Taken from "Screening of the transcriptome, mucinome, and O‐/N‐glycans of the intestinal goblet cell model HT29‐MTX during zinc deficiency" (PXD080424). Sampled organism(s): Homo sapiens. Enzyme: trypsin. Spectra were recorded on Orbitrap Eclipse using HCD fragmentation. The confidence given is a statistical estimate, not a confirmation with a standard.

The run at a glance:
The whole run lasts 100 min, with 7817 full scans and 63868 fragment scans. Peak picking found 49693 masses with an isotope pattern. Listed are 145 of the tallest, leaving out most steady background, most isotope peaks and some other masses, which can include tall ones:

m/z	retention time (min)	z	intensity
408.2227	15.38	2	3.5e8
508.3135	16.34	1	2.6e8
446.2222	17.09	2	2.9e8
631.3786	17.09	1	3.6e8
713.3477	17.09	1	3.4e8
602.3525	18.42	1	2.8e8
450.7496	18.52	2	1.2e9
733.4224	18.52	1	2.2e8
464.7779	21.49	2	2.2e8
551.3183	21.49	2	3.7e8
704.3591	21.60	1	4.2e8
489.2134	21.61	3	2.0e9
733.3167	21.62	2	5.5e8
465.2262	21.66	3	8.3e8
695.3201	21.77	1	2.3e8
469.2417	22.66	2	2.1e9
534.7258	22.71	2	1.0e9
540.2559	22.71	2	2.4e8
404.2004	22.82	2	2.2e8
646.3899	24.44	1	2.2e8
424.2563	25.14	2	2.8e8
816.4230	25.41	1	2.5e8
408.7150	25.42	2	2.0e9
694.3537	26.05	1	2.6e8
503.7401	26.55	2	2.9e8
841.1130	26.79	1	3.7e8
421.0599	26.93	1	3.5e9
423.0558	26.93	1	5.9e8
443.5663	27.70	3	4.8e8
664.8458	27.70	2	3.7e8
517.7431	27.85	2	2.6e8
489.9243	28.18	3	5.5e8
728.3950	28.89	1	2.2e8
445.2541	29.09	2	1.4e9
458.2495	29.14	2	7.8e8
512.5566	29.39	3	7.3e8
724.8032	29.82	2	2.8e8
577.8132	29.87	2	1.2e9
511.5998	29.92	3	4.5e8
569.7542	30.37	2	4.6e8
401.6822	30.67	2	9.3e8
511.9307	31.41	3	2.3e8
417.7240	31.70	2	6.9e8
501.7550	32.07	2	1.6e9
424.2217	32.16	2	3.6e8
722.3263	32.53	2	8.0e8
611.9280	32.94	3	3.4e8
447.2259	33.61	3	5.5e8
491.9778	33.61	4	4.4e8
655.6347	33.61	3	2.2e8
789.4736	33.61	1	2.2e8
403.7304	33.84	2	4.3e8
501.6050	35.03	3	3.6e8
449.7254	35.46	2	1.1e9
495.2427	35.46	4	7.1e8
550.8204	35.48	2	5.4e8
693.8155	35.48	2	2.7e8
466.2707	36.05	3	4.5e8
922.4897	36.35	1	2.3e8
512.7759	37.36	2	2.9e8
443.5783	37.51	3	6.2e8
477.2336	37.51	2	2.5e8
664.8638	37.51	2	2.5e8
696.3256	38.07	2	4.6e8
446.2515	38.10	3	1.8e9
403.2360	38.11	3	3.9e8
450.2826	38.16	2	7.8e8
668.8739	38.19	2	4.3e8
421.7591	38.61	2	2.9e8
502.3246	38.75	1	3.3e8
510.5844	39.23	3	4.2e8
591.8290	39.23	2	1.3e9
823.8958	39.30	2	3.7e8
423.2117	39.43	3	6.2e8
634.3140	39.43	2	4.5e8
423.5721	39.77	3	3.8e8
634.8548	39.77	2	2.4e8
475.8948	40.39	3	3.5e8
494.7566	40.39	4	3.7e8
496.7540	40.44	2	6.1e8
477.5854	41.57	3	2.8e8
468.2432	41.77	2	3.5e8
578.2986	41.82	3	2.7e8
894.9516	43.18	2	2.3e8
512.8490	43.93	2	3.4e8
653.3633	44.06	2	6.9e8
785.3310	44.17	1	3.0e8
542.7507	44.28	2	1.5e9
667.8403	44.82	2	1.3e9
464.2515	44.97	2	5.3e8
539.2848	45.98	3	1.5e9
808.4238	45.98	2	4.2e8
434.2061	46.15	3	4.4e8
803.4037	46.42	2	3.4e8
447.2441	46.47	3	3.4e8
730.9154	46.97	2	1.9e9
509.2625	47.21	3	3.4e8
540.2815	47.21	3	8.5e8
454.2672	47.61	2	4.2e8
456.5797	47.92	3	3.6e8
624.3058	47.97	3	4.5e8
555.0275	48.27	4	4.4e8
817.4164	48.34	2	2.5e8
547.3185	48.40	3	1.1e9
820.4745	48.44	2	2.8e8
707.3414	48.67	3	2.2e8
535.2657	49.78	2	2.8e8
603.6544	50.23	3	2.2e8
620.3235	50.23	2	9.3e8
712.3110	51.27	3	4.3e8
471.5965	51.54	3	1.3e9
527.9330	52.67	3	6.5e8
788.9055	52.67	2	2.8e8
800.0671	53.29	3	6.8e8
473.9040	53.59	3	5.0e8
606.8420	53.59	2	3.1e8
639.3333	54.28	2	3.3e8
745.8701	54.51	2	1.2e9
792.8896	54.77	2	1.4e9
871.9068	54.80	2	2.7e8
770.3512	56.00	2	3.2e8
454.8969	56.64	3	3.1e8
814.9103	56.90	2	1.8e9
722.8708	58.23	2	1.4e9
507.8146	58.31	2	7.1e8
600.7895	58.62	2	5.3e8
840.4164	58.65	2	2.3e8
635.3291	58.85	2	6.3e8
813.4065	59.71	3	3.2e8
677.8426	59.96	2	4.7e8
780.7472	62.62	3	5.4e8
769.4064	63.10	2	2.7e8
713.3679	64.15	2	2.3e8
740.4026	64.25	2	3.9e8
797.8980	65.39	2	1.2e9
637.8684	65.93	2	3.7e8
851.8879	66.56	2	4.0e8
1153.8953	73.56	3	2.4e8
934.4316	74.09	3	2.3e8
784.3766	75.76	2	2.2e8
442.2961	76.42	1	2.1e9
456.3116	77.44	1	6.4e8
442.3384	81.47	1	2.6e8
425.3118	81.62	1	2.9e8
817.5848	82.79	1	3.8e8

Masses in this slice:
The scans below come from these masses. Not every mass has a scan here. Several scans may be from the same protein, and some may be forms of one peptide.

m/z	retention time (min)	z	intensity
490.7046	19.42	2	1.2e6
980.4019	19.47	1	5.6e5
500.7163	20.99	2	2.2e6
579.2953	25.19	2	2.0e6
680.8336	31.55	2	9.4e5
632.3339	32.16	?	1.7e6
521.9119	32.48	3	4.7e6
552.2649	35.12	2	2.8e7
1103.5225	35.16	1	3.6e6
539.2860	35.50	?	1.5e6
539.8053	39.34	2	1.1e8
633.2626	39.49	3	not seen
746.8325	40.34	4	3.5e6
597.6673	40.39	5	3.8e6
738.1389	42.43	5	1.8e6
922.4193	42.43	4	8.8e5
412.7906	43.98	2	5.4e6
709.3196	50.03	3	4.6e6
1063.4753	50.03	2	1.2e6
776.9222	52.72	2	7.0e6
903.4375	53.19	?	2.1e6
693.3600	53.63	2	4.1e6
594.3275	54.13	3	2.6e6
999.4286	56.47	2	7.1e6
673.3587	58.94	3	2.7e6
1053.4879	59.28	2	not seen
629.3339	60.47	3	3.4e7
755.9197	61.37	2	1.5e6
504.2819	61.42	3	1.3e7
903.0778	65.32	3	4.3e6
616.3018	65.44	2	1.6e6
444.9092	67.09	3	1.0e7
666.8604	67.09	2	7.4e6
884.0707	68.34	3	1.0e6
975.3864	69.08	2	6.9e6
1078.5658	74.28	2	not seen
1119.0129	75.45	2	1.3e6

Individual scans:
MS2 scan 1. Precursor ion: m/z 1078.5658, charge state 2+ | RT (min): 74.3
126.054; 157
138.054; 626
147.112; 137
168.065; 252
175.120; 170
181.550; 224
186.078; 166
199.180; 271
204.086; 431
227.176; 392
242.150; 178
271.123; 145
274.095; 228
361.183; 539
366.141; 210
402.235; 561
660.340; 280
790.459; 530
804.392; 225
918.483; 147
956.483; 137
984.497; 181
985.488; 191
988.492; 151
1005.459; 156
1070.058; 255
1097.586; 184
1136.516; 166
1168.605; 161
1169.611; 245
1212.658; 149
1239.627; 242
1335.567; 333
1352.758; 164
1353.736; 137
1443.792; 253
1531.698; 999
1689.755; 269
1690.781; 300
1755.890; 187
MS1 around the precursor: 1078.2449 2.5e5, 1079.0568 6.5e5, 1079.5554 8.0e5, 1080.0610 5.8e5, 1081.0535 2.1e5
Best hit: MRYVASYLLAALGGNSSPSAK
Estimated confidence: highly likely
Ions assigned:
- y1, 147.112
- ALG internal, 242.150
- b2-NH3, 271.123
- y4, 402.235
- y9, 804.392
- b8, 984.497
- y11, 988.492
- precursor-NH3++, 1070.058
- b9, 1097.586
- b10, 1168.605
- b12, 1352.758

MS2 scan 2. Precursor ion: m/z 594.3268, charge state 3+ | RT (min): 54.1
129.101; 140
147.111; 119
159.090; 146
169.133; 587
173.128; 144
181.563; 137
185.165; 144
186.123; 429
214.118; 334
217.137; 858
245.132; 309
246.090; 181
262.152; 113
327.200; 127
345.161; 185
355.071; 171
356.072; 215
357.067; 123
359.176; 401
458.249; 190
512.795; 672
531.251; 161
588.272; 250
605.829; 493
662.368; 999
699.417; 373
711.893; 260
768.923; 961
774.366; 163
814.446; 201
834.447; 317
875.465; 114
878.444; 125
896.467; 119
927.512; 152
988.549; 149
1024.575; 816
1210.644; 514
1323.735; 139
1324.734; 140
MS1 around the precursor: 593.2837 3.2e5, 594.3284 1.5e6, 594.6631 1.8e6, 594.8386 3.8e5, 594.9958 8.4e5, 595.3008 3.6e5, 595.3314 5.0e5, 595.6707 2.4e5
Best hit: IMNVIGEPIDERGPIK
Estimated confidence: almost certain
Ions assigned:
- y1-H2O, 129.101
- y1, 147.111
- NV-CO internal, 186.123
- NV internal, 214.118
- a2, 217.137
- b2, 245.132
- MN internal, 246.090
- MNV internal, 345.161
- b3, 359.176
- b4, 458.249
- y9++, 512.795
- y11++, 605.829
- y12++, 662.368
- y6, 699.417
- y13++, 711.893
- y14++, 768.923
- y7, 814.446
- y15++, 834.447
- y8, 927.512
- y9, 1024.575
- y11, 1210.644
- y12, 1323.735
- y12 iso1, 1324.734

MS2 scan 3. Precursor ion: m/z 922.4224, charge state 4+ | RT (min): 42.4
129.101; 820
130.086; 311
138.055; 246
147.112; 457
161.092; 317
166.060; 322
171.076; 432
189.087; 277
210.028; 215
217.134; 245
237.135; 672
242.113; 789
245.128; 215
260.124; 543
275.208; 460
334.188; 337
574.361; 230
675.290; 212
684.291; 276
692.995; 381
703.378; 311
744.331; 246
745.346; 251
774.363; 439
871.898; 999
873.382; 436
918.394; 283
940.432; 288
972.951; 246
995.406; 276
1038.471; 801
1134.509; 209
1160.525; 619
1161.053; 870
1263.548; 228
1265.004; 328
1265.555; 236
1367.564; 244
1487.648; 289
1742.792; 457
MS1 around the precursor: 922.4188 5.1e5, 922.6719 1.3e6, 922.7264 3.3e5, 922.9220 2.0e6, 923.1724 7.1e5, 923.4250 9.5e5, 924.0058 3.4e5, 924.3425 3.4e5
Best hit: TSALSDKSC[+57.0215]ESNSPFPVHPGTPEC[+57.0215]C[+57.0215]THEGLEKK
Estimated confidence: highly likely
Ions assigned:
- y1-H2O, 129.101
- y1-NH3, 130.086
- y1, 147.112
- a2, 161.092
- b2-H2O, 171.076
- b2, 189.087
- PF-CO internal, 217.134
- VH internal, 237.135
- b3-H2O, 242.113
- PF internal, 245.128
- b3, 260.124
- y2, 275.208
- PVH internal, 334.188
- y5, 574.361
- b13-H2O++, 675.290
- b13++, 684.291
- y12++, 744.331
- y15++, 871.898
- y16++, 940.432
- b18++, 972.951
- b27+++, 995.406
- y18++, 1038.471
- y20++, 1160.525
- b13, 1367.564
- y12, 1487.648
- y15, 1742.792

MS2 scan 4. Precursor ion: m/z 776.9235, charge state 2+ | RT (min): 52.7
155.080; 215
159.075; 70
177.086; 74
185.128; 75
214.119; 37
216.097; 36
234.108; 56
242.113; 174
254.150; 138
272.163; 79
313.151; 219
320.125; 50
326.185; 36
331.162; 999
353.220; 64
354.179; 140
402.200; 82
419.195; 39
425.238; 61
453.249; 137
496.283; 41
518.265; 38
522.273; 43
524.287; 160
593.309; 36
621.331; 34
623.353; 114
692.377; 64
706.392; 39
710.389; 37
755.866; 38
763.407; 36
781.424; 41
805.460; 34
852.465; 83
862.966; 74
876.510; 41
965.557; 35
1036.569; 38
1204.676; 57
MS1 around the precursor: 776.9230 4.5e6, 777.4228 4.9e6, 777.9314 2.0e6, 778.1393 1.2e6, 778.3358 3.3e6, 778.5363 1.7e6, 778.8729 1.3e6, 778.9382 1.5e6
Best hit: LASVPAGGAVAVSAAPGSA
Estimated confidence: highly likely
Ions assigned:
- PG internal, 155.080
- y2-H2O, 159.075
- y2, 177.086
- b2, 185.128
- y3-H2O, 216.097
- y3, 234.108
- PGS internal, 242.113
- b3-H2O, 254.150
- b3, 272.163
- y4-H2O, 313.151
- y4, 331.162
- b4-H2O, 353.220
- PAGGA internal, 354.179
- y5, 402.200
- PAGGAV internal, 453.249
- b9-H2O, 706.392
- b10-H2O, 805.460
- b11-H2O, 876.510
- b15-H2O, 1204.676

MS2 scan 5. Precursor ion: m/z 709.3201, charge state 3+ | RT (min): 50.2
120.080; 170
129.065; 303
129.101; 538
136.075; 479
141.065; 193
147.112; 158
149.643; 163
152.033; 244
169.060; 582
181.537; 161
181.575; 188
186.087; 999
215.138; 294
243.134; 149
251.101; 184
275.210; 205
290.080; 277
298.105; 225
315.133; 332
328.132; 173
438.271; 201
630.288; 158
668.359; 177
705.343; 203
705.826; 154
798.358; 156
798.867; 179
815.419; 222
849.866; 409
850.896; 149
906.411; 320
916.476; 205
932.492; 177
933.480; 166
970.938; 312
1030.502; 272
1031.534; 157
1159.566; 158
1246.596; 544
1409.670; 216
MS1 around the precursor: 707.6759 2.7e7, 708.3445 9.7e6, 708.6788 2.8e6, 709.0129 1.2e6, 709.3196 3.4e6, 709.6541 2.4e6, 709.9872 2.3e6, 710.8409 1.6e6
Best hit: GQELCADYSENTFTEYKK
Estimated confidence: almost certain
Ions assigned:
- imm(F), 120.080
- y1-H2O, 129.101
- imm(Y), 136.075
- y1, 147.112
- b2-NH3, 169.060
- b2, 186.087
- EL-CO internal, 215.138
- EL internal, 243.134
- YS internal, 251.101
- y2, 275.210
- CAD internal, 290.080
- b3-NH3, 298.105
- b3, 315.133
- y3, 438.271
- y5, 668.359
- y11++, 705.343
- y13++, 798.358
- y13++ iso1, 798.867
- y6, 815.419
- y14++, 849.866
- y15++, 906.411
- y7, 916.476
- y16++, 970.938
- y8, 1030.502
- y9, 1159.566
- y10, 1246.596
- y11, 1409.670

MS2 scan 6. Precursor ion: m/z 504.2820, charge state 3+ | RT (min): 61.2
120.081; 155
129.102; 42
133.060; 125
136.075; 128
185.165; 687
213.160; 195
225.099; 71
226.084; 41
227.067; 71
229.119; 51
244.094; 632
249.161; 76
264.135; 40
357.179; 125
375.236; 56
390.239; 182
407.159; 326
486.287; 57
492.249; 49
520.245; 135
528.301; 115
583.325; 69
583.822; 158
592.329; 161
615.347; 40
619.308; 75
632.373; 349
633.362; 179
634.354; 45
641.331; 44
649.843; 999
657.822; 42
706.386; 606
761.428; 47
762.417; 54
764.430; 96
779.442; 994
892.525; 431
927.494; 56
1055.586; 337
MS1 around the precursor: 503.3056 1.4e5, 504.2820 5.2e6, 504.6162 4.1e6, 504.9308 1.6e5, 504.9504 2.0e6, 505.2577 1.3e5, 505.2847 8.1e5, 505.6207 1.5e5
Best hit: VLDQYIFELSRK
Estimated confidence: almost certain
Ions assigned:
- imm(F), 120.081
- y1-H2O, 129.102
- imm(Y), 136.075
- a2, 185.165
- b2, 213.160
- LD internal, 229.119
- DQ internal, 244.094
- LDQ internal, 357.179
- DQY internal, 407.159
- LDQY internal, 520.245
- y8++, 528.301
- y9-H2O++, 583.325
- y9-NH3++, 583.822
- y9++, 592.329
- y5-NH3, 615.347
- b5, 619.308
- y5, 632.373
- y10-NH3++, 641.331
- y10++, 649.843
- y11++, 706.386
- y6-H2O, 761.428
- y6-NH3, 762.417
- y6, 779.442
- y7, 892.525
- y8, 1055.586

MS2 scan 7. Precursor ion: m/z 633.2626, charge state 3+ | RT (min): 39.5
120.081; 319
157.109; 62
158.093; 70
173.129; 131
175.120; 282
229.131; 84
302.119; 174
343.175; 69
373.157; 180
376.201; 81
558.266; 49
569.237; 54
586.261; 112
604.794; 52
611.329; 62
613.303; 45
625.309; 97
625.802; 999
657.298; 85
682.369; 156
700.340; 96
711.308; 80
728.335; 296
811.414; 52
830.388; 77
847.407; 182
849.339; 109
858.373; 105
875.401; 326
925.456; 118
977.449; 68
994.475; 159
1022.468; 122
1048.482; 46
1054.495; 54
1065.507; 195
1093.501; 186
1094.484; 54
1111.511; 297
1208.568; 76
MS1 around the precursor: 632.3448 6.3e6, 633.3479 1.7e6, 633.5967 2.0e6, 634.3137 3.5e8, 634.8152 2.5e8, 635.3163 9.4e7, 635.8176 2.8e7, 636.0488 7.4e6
Best hit: SLDECCHSESSTACLNAK
Estimated confidence: about even
Ions assigned:
- a2, 173.129
- y16++, 849.339
- y11-NH3, 1093.501

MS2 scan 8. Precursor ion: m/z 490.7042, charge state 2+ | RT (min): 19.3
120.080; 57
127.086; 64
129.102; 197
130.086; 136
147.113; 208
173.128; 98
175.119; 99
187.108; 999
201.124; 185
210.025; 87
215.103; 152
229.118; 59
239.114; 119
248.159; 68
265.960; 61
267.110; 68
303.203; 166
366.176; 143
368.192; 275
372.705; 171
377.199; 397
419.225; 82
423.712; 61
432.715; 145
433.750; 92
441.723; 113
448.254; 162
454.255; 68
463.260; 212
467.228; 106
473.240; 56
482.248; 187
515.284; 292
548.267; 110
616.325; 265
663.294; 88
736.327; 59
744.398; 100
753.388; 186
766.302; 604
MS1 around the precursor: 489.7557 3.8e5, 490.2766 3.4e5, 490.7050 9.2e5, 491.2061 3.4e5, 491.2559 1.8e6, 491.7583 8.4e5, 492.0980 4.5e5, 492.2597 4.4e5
Best hit: DVCDEGNTK
Estimated confidence: almost certain
Ions assigned:
- y1-H2O, 129.102
- y1-NH3, 130.086
- y1, 147.113
- a2, 187.108
- b2, 215.103
- y2, 248.159
- y4, 419.225
- y5, 548.267
- y6, 663.294
- y7, 766.302

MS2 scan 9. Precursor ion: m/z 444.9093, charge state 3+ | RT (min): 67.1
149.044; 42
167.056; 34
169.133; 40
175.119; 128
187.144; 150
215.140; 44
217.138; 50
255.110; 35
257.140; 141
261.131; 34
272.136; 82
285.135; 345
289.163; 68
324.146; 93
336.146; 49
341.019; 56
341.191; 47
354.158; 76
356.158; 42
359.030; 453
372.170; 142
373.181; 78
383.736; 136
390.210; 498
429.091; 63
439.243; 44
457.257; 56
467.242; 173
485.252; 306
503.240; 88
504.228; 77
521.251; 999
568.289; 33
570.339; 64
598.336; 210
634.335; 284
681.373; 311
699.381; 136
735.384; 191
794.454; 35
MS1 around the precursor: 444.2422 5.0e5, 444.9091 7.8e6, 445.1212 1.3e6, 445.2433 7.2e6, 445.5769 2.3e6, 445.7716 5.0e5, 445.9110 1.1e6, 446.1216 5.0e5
Best hit: HFSLLTIMTNR
Estimated confidence: almost certain
Ions assigned:
- y1, 175.119
- LT-CO internal, 187.144
- LT internal, 215.140
- a2, 257.140
- y4++, 261.131
- y2-NH3, 272.136
- b2, 285.135
- y2, 289.163
- b6-H2O++, 341.191
- b3-H2O, 354.158
- b3, 372.170
- y3-NH3, 373.181
- y3, 390.210
- a4, 457.257
- b4-H2O, 467.242
- b4, 485.252
- y4-H2O, 503.240
- y4-NH3, 504.228
- y4, 521.251
- a5, 570.339
- b5, 598.336
- y5, 634.335
- b6-H2O, 681.373
- b6, 699.381
- y6, 735.384
- b7-H2O, 794.454

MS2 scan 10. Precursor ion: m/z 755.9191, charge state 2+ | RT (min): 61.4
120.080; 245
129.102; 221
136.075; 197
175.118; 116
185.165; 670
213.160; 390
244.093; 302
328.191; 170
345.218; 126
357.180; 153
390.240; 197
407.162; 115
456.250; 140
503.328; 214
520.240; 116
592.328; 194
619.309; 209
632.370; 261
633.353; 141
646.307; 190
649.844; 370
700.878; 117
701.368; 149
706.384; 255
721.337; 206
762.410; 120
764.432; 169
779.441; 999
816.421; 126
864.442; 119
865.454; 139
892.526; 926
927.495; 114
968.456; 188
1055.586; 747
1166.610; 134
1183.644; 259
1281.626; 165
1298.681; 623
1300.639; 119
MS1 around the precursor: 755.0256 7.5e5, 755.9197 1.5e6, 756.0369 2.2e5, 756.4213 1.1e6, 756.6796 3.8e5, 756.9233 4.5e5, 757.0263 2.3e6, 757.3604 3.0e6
The same neutral mass as scan 6, in a different charge state and at about the same time. Shared peaks include scan 6's b5, y5, y6, y7, y8, y9++, y10++ and y11++.
Best hit: VLDQYIFELSRK
Estimated confidence: almost certain
Ions assigned:
- imm(F), 120.080
- y1-H2O, 129.102
- imm(Y), 136.075
- a2, 185.165
- b2, 213.160
- DQ internal, 244.093
- b3, 328.191
- y3, 390.240
- b4, 456.250
- y4, 503.328
- LDQY internal, 520.240
- y9++, 592.328
- b5, 619.309
- y5, 632.370
- y10++, 649.844
- y11++, 706.384
- y6-NH3, 762.410
- y6, 779.441
- y7, 892.526
- y8, 1055.586
- y9-NH3, 1166.610
- y9, 1183.644
- y10-NH3, 1281.626
- y10, 1298.681

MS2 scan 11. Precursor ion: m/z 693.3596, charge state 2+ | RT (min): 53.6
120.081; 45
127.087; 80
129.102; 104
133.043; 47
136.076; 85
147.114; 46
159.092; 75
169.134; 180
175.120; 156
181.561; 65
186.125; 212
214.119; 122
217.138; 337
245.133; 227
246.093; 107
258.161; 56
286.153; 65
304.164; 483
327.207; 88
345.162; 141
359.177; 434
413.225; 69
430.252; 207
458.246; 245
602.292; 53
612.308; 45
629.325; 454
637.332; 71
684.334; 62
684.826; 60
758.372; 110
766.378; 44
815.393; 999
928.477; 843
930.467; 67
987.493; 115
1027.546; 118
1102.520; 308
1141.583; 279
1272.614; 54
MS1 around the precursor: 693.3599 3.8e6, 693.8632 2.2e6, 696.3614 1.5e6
Compared with scan 2, the neutral mass is about 395.25 Da lighter. Recurring here: that scan's b2, b3 and b4. Moved by the same mass: that scan's y6 to 304.164 (y2 here), y9 to 629.325 (y5 here), y11 to 815.393 (y7 here), y12 to 928.477 (y8 here).
Best hit: IMNVIGEPIDER
Estimated confidence: almost certain
Ions assigned:
- y1, 175.120
- NV-CO internal, 186.125
- NV internal, 214.119
- a2, 217.138
- b2, 245.133
- MN internal, 246.093
- y2-H2O, 286.153
- y2, 304.164
- NVI internal, 327.207
- MNV internal, 345.162
- b3, 359.177
- a4, 430.252
- b4, 458.246
- y5-NH3, 612.308
- y5, 629.325
- y6, 758.372
- y7, 815.393
- y8, 928.477
- y9, 1027.546
- y10, 1141.583

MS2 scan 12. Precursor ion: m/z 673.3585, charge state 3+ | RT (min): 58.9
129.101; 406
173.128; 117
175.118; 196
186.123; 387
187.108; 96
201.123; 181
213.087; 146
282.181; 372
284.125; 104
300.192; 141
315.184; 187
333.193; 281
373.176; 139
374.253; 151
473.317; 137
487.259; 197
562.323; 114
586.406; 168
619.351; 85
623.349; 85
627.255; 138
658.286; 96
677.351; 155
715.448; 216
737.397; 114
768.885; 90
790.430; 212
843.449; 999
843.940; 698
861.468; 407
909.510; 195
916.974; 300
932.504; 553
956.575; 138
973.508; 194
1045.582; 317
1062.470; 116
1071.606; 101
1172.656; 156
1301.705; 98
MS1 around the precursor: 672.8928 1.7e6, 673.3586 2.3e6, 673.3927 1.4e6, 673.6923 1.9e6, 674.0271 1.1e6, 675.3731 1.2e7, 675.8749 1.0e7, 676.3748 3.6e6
Best hit: GKFPDATETDLQELVAKR
Estimated confidence: almost certain
Ions assigned:
- y1, 175.118
- b2, 186.123
- PD internal, 213.087
- PDA internal, 284.125
- b3-H2O, 315.184
- b3, 333.193
- y3, 374.253
- y4, 473.317
- y5, 586.406
- y6, 715.448
- y13++, 737.397
- y15++, 843.449
- y16++, 916.974
- y8, 956.575
- b10, 1062.470
- y9, 1071.606
- y10, 1172.656
- y11, 1301.705
Another precursor seems to contribute: VSILAAIDEASKK/2 at m/z 672.89, with b2 187.108, b3 300.192, y7 790.430, y8 861.468, y9 932.504, y10 1045.582

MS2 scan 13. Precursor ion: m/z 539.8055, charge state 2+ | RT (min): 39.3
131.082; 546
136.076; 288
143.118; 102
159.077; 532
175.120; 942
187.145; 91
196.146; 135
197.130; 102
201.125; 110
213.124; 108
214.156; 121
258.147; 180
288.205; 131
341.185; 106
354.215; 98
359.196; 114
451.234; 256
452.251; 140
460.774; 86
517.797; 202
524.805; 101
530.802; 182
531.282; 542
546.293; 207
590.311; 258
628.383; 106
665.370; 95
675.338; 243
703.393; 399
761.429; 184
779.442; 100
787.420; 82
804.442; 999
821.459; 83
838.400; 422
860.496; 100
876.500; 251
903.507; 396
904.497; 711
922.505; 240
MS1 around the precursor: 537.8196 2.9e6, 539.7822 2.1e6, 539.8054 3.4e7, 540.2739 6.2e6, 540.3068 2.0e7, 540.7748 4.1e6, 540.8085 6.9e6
Best hit: SASRIIFER
Estimated confidence: highly likely
Competing matches: SASIRIFER - less likely
The order of two neighbouring residues is in doubt.
Ions assigned (top candidate):
- a2, 131.082
- b2, 159.077
- y1, 175.120
- y3, 451.234
- y7++, 460.774
- precursor-H2O++, 530.802
- b6, 628.383
- a8, 876.500
- y7-NH3, 903.507
- b8, 904.497

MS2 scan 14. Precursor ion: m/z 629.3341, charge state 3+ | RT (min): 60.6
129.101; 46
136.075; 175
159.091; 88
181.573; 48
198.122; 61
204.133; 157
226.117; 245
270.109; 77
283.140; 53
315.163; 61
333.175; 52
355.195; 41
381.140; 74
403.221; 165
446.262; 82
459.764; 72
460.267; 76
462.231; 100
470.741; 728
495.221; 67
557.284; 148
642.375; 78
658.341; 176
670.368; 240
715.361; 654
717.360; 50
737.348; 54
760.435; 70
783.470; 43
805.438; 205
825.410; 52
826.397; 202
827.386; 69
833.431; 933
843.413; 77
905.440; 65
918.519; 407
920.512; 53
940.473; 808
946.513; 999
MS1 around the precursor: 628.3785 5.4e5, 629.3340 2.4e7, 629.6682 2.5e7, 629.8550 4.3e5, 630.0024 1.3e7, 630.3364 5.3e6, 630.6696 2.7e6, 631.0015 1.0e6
Best hit: TVSYTQFLLPTNAFGAR
Estimated confidence: about even
Ions assigned:
- imm(Y), 136.075
- b7, 827.386
- y8, 833.431
- b8, 940.473
- y9, 946.513

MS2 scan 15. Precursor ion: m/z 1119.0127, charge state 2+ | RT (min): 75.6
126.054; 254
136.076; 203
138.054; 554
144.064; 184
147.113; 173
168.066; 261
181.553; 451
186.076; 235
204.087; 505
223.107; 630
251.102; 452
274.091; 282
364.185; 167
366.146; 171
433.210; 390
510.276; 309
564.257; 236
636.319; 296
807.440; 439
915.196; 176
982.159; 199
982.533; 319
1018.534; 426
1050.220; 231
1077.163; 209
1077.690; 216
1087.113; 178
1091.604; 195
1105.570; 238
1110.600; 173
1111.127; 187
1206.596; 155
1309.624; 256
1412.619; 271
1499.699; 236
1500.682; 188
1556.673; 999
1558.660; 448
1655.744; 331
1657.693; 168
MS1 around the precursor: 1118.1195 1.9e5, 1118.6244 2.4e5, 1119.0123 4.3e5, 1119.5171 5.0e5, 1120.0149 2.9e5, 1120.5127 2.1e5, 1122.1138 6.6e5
Best hit: SYLSMVGSCCTSPNPTVCFLK
Estimated confidence: almost certain
Ions assigned:
- imm(Y), 136.076
- y1, 147.113
- a2, 223.107
- b2, 251.102
- b3, 364.185
- b4-H2O, 433.210
- y4, 510.276
- b5-H2O, 564.257
- y7, 807.440
- y9, 1018.534
- y10, 1105.570
- y11, 1206.596
- y12, 1309.624
- y13, 1412.619
- y14, 1499.699
- y15, 1556.673
- y16, 1655.744

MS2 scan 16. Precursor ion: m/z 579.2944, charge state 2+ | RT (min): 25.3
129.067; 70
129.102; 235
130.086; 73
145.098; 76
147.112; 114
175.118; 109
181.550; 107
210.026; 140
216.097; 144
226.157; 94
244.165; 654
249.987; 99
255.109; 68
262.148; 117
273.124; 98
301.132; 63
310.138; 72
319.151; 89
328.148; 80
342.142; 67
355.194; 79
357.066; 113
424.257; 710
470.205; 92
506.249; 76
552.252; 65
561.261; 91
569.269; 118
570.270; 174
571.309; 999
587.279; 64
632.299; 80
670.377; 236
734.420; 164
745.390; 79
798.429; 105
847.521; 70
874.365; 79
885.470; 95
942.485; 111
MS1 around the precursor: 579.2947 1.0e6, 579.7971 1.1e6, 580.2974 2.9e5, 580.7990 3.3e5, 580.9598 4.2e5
Best hit: AGSGSQVPTEPK
Estimated confidence: almost certain
Ions assigned:
- b2, 129.067
- y1-H2O, 129.102
- y1-NH3, 130.086
- y1, 147.112
- b3, 216.097
- y2-H2O, 226.157
- y2, 244.165
- b4-H2O, 255.109
- b4, 273.124
- PTE-H2O internal, 310.138
- PTE internal, 328.148
- b5-H2O, 342.142
- y3-H2O, 355.194
- b6-H2O, 470.205
- b7-H2O, 569.269
- y5, 571.309
- b7, 587.279
- y6, 670.377
- y7, 798.429
- y8, 885.470
- y9, 942.485

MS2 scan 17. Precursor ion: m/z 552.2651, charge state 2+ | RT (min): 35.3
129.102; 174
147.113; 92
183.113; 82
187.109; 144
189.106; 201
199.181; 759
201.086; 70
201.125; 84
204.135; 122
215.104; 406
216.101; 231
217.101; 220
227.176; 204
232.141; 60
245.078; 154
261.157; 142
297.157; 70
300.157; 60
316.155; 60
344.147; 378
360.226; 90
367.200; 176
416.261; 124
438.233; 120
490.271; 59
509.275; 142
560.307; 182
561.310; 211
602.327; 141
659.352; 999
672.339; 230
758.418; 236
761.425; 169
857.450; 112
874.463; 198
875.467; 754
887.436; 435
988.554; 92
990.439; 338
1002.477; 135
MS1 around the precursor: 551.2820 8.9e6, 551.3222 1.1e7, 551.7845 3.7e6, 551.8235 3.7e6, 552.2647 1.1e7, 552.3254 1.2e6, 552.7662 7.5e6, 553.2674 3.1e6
Best hit: ICSQYAAYGK
Estimated confidence: almost certain
Ions assigned:
- y1-H2O, 129.102
- y1, 147.113
- y2-NH3, 187.109
- a2, 189.106
- y2, 204.135
- b2, 217.101
- y3, 367.200
- y4, 438.233
- y5, 509.275
- y6, 672.339
- y8, 887.436
- y9, 990.439

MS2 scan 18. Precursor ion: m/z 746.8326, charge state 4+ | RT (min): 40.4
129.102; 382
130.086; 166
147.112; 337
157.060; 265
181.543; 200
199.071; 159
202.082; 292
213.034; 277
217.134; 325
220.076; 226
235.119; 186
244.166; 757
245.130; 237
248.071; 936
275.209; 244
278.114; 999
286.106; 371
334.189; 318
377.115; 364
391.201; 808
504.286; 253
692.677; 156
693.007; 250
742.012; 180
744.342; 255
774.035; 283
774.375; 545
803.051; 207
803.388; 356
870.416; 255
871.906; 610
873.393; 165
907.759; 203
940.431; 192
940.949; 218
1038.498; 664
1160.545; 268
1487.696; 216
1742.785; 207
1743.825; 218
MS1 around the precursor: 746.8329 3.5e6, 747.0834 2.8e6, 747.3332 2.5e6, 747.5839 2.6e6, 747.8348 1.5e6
Compared with scan 3, the neutral mass is about 702.36 Da lighter. Shared peaks include that scan's y1, y2, y12++, y15, y15++, y16++ and y20++.
Best hit: SC[+57.0215]ESNSPFPVHPGTPEC[+57.0215]C[+57.0215]THEGLEKK
Estimated confidence: highly likely
Ions assigned:
- y1-H2O, 129.102
- y1-NH3, 130.086
- y1, 147.112
- a2, 220.076
- b2, 248.071
- y2, 275.209
- PVH internal, 334.189
- b3, 377.115
- y12++, 744.342
- y20+++, 774.035
- y20+++ iso1, 774.375
- y21+++, 803.051
- y21+++ iso1, 803.388
- y15++, 871.906
- y16++, 940.431
- y18++, 1038.498
- y20++, 1160.545
- y12, 1487.696
- y15, 1742.785

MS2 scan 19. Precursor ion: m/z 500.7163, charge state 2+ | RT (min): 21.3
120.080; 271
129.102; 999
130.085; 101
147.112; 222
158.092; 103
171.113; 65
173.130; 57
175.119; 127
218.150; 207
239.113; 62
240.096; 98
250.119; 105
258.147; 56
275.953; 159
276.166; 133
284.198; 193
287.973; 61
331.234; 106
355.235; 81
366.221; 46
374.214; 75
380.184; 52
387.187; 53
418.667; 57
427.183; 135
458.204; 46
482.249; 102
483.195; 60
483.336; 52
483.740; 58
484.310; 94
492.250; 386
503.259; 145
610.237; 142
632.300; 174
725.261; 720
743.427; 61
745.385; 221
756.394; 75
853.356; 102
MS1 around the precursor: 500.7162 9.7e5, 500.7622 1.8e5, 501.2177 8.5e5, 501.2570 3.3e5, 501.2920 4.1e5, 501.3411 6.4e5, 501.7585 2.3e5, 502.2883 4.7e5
Best hit: FKDCCQEK
Estimated confidence: almost certain
Ions assigned:
- imm(F), 120.080
- y1-H2O, 129.102
- y1-NH3, 130.085
- y1, 147.112
- y2-H2O, 258.147
- b2, 276.166
- y3-NH3, 387.187
- y7-NH3++, 418.667
- y7++, 427.183
- y5, 610.237
- b6, 725.261
- y7, 853.356

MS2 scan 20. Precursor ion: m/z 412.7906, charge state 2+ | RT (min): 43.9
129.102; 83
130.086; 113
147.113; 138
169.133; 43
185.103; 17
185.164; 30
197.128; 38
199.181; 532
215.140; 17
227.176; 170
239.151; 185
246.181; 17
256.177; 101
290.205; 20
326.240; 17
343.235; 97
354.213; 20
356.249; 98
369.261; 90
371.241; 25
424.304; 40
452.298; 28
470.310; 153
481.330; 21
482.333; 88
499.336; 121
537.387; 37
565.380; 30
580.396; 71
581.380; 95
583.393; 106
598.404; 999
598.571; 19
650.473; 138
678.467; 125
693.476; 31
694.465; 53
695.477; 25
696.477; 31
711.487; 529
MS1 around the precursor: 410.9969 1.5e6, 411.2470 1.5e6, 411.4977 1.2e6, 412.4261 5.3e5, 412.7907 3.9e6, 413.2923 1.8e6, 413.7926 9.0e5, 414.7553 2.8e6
Best hit: RVLIPVK
Estimated confidence: about even
Competing matches: RVIIPVK - about even
I/L variants: identical fragment masses.
Ions assigned (top candidate):
- y1-H2O, 129.102
- y1-NH3, 130.086
- y1, 147.113
- b2-NH3, 239.151
- y2, 246.181
- b2, 256.177
- b5++, 290.205
- y3, 343.235
- b3, 369.261
- a6, 650.473
- b6, 678.467

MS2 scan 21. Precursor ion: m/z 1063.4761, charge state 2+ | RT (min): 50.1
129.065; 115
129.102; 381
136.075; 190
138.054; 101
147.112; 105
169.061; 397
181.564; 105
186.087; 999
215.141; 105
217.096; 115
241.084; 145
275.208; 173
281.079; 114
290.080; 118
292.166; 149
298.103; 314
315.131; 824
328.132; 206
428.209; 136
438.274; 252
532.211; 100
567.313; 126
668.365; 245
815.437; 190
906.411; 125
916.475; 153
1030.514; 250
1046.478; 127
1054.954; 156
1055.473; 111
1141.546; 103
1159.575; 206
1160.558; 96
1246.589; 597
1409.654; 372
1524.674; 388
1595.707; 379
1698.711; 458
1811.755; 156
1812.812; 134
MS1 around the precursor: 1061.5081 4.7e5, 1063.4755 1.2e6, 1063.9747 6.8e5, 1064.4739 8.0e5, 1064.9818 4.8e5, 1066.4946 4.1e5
Same neutral mass as scan 5, in a different charge state and at about the same time. Shared peaks include scan 5's y5, y6, y7, y8, y9, y10, y11 and y15++.
Best hit: GQELCADYSENTFTEYKK
Estimated confidence: almost certain
Ions assigned:
- y1-H2O, 129.102
- imm(Y), 136.075
- y1, 147.112
- b2-NH3, 169.061
- b2, 186.087
- y2, 275.208
- CAD internal, 290.080
- YK internal, 292.166
- b3-NH3, 298.103
- b3, 315.131
- b4, 428.209
- y3, 438.274
- y4, 567.313
- y5, 668.365
- y6, 815.437
- y15++, 906.411
- y7, 916.475
- y8, 1030.514
- precursor-NH3++, 1054.954
- y9-H2O, 1141.546
- y9, 1159.575
- y10, 1246.589
- y11, 1409.654
- y12, 1524.674
- y13, 1595.707
- y14, 1698.711

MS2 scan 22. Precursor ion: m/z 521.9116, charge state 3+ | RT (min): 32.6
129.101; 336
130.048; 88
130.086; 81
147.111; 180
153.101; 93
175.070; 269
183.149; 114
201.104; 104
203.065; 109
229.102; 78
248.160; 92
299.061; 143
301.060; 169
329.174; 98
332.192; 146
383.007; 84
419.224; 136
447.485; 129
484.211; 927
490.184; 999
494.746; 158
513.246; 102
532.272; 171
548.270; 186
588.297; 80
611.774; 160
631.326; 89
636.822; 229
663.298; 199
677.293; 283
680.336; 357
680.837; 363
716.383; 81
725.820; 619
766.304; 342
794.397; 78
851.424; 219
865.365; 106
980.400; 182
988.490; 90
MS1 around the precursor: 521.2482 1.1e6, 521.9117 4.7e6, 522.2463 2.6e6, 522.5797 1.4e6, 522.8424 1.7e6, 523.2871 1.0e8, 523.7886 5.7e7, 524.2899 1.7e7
Relative to scan 8, this peptide measures about 583.32 Da heavier. Shared peaks include scan 8's y1, y2, y4, y5, y6 and y7.
Best hit: LPMNKDVCDEGNTK
Estimated confidence: almost certain
Ions assigned:
- y1-H2O, 129.101
- y1-NH3, 130.086
- y1, 147.111
- a2, 183.149
- y2, 248.160
- y4, 419.224
- y5, 548.270
- y11++, 611.774
- y6, 663.298
- y12++, 677.293
- y13++, 725.820
- y7, 766.304
- y8, 865.365
- y9, 980.400

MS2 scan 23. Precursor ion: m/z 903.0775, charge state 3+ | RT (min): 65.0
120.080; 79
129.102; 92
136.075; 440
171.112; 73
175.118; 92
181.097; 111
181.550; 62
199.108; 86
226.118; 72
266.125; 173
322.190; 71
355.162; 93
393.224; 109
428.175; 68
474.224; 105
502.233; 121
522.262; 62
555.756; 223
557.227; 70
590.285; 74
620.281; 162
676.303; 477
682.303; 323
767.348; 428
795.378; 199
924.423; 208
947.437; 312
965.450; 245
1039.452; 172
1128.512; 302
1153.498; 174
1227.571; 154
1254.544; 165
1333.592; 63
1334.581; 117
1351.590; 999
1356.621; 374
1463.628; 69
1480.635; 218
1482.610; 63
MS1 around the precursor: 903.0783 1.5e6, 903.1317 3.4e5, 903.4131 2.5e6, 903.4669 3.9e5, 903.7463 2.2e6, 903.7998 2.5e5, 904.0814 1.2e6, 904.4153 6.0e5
Best hit: HQPQEFPTYVEPTNDEIC[+57.0215]EAFR
Estimated confidence: almost certain
Ions assigned:
- imm(F), 120.080
- imm(Y), 136.075
- PT-CO internal, 171.112
- y1, 175.118
- PT-H2O internal, 181.097
- PT internal, 199.108
- QP internal, 226.118
- b2, 266.125
- y2, 322.190
- PQE internal, 355.162
- y3, 393.224
- PTND internal, 428.175
- b8-H2O++, 474.224
- PQEF internal, 502.233
- y4, 522.262
- b9-H2O++, 555.756
- PTYVE internal, 590.285
- b5, 620.281
- y11++, 676.303
- y5, 682.303
- b6, 767.348
- y6, 795.378
- y7, 924.423
- b8-H2O, 947.437
- b8, 965.450
- y8, 1039.452
- b9, 1128.512
- y9, 1153.498
- b10, 1227.571
- y10, 1254.544
- y11-H2O, 1333.592
- y11-NH3, 1334.581
- y11, 1351.590
- b11, 1356.621
- y12-NH3, 1463.628
- y12, 1480.635

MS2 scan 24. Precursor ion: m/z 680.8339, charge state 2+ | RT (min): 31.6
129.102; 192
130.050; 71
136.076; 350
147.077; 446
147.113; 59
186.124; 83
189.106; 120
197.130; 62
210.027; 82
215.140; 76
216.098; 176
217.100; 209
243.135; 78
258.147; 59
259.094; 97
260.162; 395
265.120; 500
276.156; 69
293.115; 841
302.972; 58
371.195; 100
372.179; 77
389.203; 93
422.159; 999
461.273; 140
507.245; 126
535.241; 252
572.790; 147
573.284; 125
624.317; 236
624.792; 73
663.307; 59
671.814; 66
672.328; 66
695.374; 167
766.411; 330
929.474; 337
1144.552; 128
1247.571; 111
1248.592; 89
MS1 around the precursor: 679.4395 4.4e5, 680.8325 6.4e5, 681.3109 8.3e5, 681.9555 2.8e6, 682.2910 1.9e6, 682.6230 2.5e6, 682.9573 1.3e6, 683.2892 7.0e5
Compared with scan 17, this peptide measures about 257.14 Da heavier. Recurring here: scan 17's b2 and y1. Shifted by that mass: that scan's y2 to 461.273 (y4 here), y4 to 695.374 (y6 here), y5 to 766.411 (y7 here), y6 to 929.474 (y8 here), y9 to 1247.571 (y11 here).
Best hit: ICSQYAAYGKEK
Estimated confidence: almost certain
Ions assigned:
- y1-H2O, 129.102
- imm(Y), 136.076
- y1, 147.113
- a2, 189.106
- b2, 217.100
- y2-H2O, 258.147
- y2, 276.156
- y4, 461.273
- y10++, 572.790
- y6, 695.374
- y7, 766.411
- y8, 929.474
- y11, 1247.571

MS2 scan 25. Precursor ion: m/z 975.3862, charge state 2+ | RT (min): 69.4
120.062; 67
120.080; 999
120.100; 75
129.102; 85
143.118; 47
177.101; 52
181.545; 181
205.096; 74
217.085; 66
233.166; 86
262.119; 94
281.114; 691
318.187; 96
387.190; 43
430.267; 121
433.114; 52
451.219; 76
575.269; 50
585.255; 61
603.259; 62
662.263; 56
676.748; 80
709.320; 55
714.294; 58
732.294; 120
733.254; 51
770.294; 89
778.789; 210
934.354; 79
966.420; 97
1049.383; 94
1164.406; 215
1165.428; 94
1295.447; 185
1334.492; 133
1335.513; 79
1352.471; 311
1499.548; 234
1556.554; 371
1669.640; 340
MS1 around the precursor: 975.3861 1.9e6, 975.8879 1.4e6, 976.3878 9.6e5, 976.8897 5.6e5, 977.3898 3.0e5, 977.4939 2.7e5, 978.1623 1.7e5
Best hit: KEESEESDDDMGFGLFD
Estimated confidence: almost certain
Ions assigned:
- imm(F), 120.080
- GF-CO internal, 177.101
- GF internal, 205.096
- GFG internal, 262.119
- y2, 281.114
- b3, 387.190
- SDDD internal, 433.114
- y4, 451.219
- b5-H2O, 585.255
- b5, 603.259
- b12++, 676.748
- b6-H2O, 714.294
- b6, 732.294
- b14++, 778.789
- b8, 934.354
- b9, 1049.383
- b10, 1164.406
- b11, 1295.447
- b12-H2O, 1334.492
- b12, 1352.471
- b13, 1499.548
- b14, 1556.554
- b15, 1669.640

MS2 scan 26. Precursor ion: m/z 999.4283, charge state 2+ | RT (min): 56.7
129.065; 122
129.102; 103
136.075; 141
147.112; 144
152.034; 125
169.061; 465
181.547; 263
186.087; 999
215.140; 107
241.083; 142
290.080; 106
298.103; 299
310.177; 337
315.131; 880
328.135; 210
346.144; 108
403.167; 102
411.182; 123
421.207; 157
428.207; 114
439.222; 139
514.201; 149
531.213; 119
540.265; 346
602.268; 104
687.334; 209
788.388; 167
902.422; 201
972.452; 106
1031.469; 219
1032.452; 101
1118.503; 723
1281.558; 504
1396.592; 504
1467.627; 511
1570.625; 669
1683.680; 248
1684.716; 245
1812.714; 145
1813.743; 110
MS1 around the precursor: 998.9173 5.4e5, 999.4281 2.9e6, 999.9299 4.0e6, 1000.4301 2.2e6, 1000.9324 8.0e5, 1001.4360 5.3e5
Compared with scan 21, the neutral mass is about 128.10 Da lighter. Recurring here: that scan's b2, b3, b4 and y1. Moved by the same mass: scan 21's y3 to 310.177 (y2 here), y4 to 439.222 (y3 here), y5 to 540.265 (y4 here), y6 to 687.334 (y5 here), y7 to 788.388 (y6 here).
Best hit: GQELCADYSENTFTEYK
Estimated confidence: almost certain
Ions assigned:
- y1-H2O, 129.102
- imm(Y), 136.075
- y1, 147.112
- b2-NH3, 169.061
- b2, 186.087
- CAD internal, 290.080
- b3-NH3, 298.103
- y2, 310.177
- b3, 315.131
- ELC-H2O internal, 328.135
- ELC internal, 346.144
- LCAD internal, 403.167
- b4-NH3, 411.182
- y3-H2O, 421.207
- b4, 428.207
- y3, 439.222
- b5-NH3, 514.201
- b5, 531.213
- y4, 540.265
- b6, 602.268
- y5, 687.334
- y6, 788.388
- y7, 902.422
- y8, 1031.469
- y9, 1118.503
- y10, 1281.558
- y11, 1396.592
- y12, 1467.627
- y13, 1570.625

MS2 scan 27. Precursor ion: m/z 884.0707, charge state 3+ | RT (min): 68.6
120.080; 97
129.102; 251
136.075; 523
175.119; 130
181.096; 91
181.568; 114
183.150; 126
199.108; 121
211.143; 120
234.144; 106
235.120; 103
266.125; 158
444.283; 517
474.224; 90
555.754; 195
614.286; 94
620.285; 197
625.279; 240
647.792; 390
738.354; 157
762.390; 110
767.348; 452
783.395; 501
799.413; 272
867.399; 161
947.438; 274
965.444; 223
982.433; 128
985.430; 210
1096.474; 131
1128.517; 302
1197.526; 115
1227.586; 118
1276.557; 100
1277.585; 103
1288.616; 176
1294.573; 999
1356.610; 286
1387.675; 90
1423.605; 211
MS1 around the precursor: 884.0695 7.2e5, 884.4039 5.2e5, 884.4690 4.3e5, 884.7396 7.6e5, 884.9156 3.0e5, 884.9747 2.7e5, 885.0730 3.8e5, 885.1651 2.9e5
Compared with scan 23, this peptide measures about 57.02 Da lighter. The peaks in common include that scan's b2, b5, b6, b8, b9, b10, b11 and y1. Moved by the same mass: scan 23's y5 to 625.279, y6 to 738.354, y7 to 867.399, y8 to 982.433, y9 to 1096.474.
Best hit: HQPQEFPTYVEPTNDEICEAFR
Estimated confidence: almost certain
Ions assigned:
- imm(F), 120.080
- imm(Y), 136.075
- y1, 175.119
- PT-H2O internal, 181.096
- PT internal, 199.108
- b2, 266.125
- b8-H2O++, 474.224
- b9-H2O++, 555.754
- b10++, 614.286
- b5, 620.285
- y5, 625.279
- y11++, 647.792
- y6, 738.354
- b6, 767.348
- y7, 867.399
- b8-H2O, 947.438
- b8, 965.444
- y8, 982.433
- y9, 1096.474
- b9, 1128.517
- y10, 1197.526
- b10, 1227.586
- y11-H2O, 1276.557
- y11, 1294.573
- b11, 1356.610
- y12, 1423.605

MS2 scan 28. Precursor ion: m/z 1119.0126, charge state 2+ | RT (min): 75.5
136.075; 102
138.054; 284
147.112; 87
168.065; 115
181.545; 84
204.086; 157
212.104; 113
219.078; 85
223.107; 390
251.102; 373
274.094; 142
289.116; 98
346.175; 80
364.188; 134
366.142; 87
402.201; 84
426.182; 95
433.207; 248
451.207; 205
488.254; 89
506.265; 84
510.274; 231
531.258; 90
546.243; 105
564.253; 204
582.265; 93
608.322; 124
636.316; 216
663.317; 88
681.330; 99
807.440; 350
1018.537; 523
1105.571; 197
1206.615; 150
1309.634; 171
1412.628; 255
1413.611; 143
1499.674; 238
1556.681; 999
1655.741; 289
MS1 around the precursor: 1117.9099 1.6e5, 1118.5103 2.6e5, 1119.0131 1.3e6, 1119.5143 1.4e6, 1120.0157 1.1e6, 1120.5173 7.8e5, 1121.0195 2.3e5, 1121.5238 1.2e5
The same precursor as scan 15 and at about the same time. Shared peaks include scan 15's y9, y10, y11, y12, y13, y14, y15 and y16.
Best hit: SYLSMVGSCCTSPNPTVCFLK
Estimated confidence: almost certain
Ions assigned:
- imm(Y), 136.075
- y1, 147.112
- PN internal, 212.104
- SM internal, 219.078
- a2, 223.107
- b2, 251.102
- b3-H2O, 346.175
- b3, 364.188
- b4-H2O, 433.207
- y4, 510.274
- b5-H2O, 564.253
- b5, 582.265
- b6-H2O, 663.317
- b6, 681.330
- y7, 807.440
- y9, 1018.537
- y10, 1105.571
- y11, 1206.615
- y12, 1309.634
- y13, 1412.628
- y14, 1499.674
- y15, 1556.681
- y16, 1655.741

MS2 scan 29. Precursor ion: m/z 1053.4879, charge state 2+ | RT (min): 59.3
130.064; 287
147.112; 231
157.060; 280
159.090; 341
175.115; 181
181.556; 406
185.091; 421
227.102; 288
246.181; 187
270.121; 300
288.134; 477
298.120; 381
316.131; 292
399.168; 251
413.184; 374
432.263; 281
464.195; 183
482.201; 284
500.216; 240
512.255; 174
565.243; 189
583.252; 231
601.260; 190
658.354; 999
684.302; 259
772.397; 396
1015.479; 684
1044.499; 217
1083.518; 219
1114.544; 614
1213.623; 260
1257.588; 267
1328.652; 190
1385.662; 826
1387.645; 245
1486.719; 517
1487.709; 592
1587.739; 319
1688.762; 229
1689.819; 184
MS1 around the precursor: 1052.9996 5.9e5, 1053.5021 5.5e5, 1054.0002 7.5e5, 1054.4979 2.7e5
Best hit: unknown

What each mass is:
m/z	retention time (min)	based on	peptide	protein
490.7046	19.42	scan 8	DVCDEGNTK	GC of Bos taurus, a contaminant
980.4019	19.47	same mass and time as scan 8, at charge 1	DVCDEGNTK	GC of Bos taurus, a contaminant
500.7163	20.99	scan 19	FKDCCQEK	GC of Bos taurus, a contaminant
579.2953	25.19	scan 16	AGSGSQVPTEPK	SDC4
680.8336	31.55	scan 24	ICSQYAAYGKEK	GC of Bos taurus, a contaminant
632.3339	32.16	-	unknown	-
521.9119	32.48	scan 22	LPMNKDVCDEGNTK	GC of Bos taurus, a contaminant
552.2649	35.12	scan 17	ICSQYAAYGK	GC of Bos taurus, a contaminant
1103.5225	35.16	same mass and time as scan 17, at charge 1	ICSQYAAYGK	GC of Bos taurus, a contaminant
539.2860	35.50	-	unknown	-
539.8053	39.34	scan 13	SASRIIFER	SERPINF1 of Bos taurus, a contaminant
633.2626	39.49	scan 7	SLDECCHSESSTACLNAK (uncertain)	GC of Bos taurus, a contaminant, if the peptide is right
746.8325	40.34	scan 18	SC[+57.0215]ESNSPFPVHPGTPEC[+57.0215]C[+57.0215]THEGLEKK	GC of Bos taurus, a contaminant
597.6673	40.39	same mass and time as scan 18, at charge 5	SC[+57.0215]ESNSPFPVHPGTPEC[+57.0215]C[+57.0215]THEGLEKK	GC of Bos taurus, a contaminant
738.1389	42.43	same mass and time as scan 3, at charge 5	TSALSDKSC[+57.0215]ESNSPFPVHPGTPEC[+57.0215]C[+57.0215]THEGLEKK	GC of Bos taurus, a contaminant
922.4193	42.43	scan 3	TSALSDKSC[+57.0215]ESNSPFPVHPGTPEC[+57.0215]C[+57.0215]THEGLEKK	GC of Bos taurus, a contaminant
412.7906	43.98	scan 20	RVLIPVK (I or L uncertain)	KHDRBS1 (or a close relative)
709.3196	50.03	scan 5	GQELCADYSENTFTEYKK	GC of Bos taurus, a contaminant
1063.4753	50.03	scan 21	GQELCADYSENTFTEYKK	GC of Bos taurus, a contaminant
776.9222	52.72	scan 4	LASVPAGGAVAVSAAPGSA	RPLP2
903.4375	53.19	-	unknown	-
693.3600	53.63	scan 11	IMNVIGEPIDER	ATP5F1B
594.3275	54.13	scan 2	IMNVIGEPIDERGPIK	ATP5F1B
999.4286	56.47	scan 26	GQELCADYSENTFTEYK	GC of Bos taurus, a contaminant
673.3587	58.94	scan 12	GKFPDATETDLQELVAKR	GC of Bos taurus, a contaminant
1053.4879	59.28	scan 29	unknown	-
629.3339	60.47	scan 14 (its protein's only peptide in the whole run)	TVSYTQFLLPTNAFGAR (uncertain)	CABLES1, if the peptide is right (rests on one peptide)
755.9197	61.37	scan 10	VLDQYIFELSRK	GC of Bos taurus, a contaminant
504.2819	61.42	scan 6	VLDQYIFELSRK	GC of Bos taurus, a contaminant
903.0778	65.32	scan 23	HQPQEFPTYVEPTNDEIC[+57.0215]EAFR	GC of Bos taurus, a contaminant
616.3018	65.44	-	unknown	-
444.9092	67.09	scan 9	HFSLLTIMTNR	GC of Bos taurus, a contaminant
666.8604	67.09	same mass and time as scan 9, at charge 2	HFSLLTIMTNR	GC of Bos taurus, a contaminant
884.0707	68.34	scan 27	HQPQEFPTYVEPTNDEICEAFR	GC of Bos taurus, a contaminant
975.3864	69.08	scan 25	KEESEESDDDMGFGLFD	RPLP2 (or a close relative)
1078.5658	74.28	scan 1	MRYVASYLLAALGGNSSPSAK	RPLP2
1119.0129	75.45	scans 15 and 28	SYLSMVGSCCTSPNPTVCFLK	GC of Bos taurus, a contaminant

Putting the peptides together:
- Scans 1, 4 and 25: 3 peptides of Large ribosomal subunit protein P2 (RPLP2, P05387). These scans cover residues 1-21, 62-80 and 99-115 of its 115 residues. 1 of the peptides could also come from a close relative.
- Scans 2 and 11: 2 peptides of ATP synthase F(1) complex subunit beta, mitochondrial (ATP5F1B, P06576). These scans cover residues 144-159 of its 529 residues.
- Scans 3, 5, 6, 8, 9, 10, 12, 15, 17, 18, 19, 21, 22, 23, 24, 26, 27 and 28: 14 peptides of Vitamin D-binding protein (GC, Q3MHN5, Bos taurus), a common contaminant. These scans cover residues 88-120, 128-149, 181-201, 208-230, 295-302, 327-352, 402-419 and 427-444 of its 474 residues. Scan 7 may belong here too.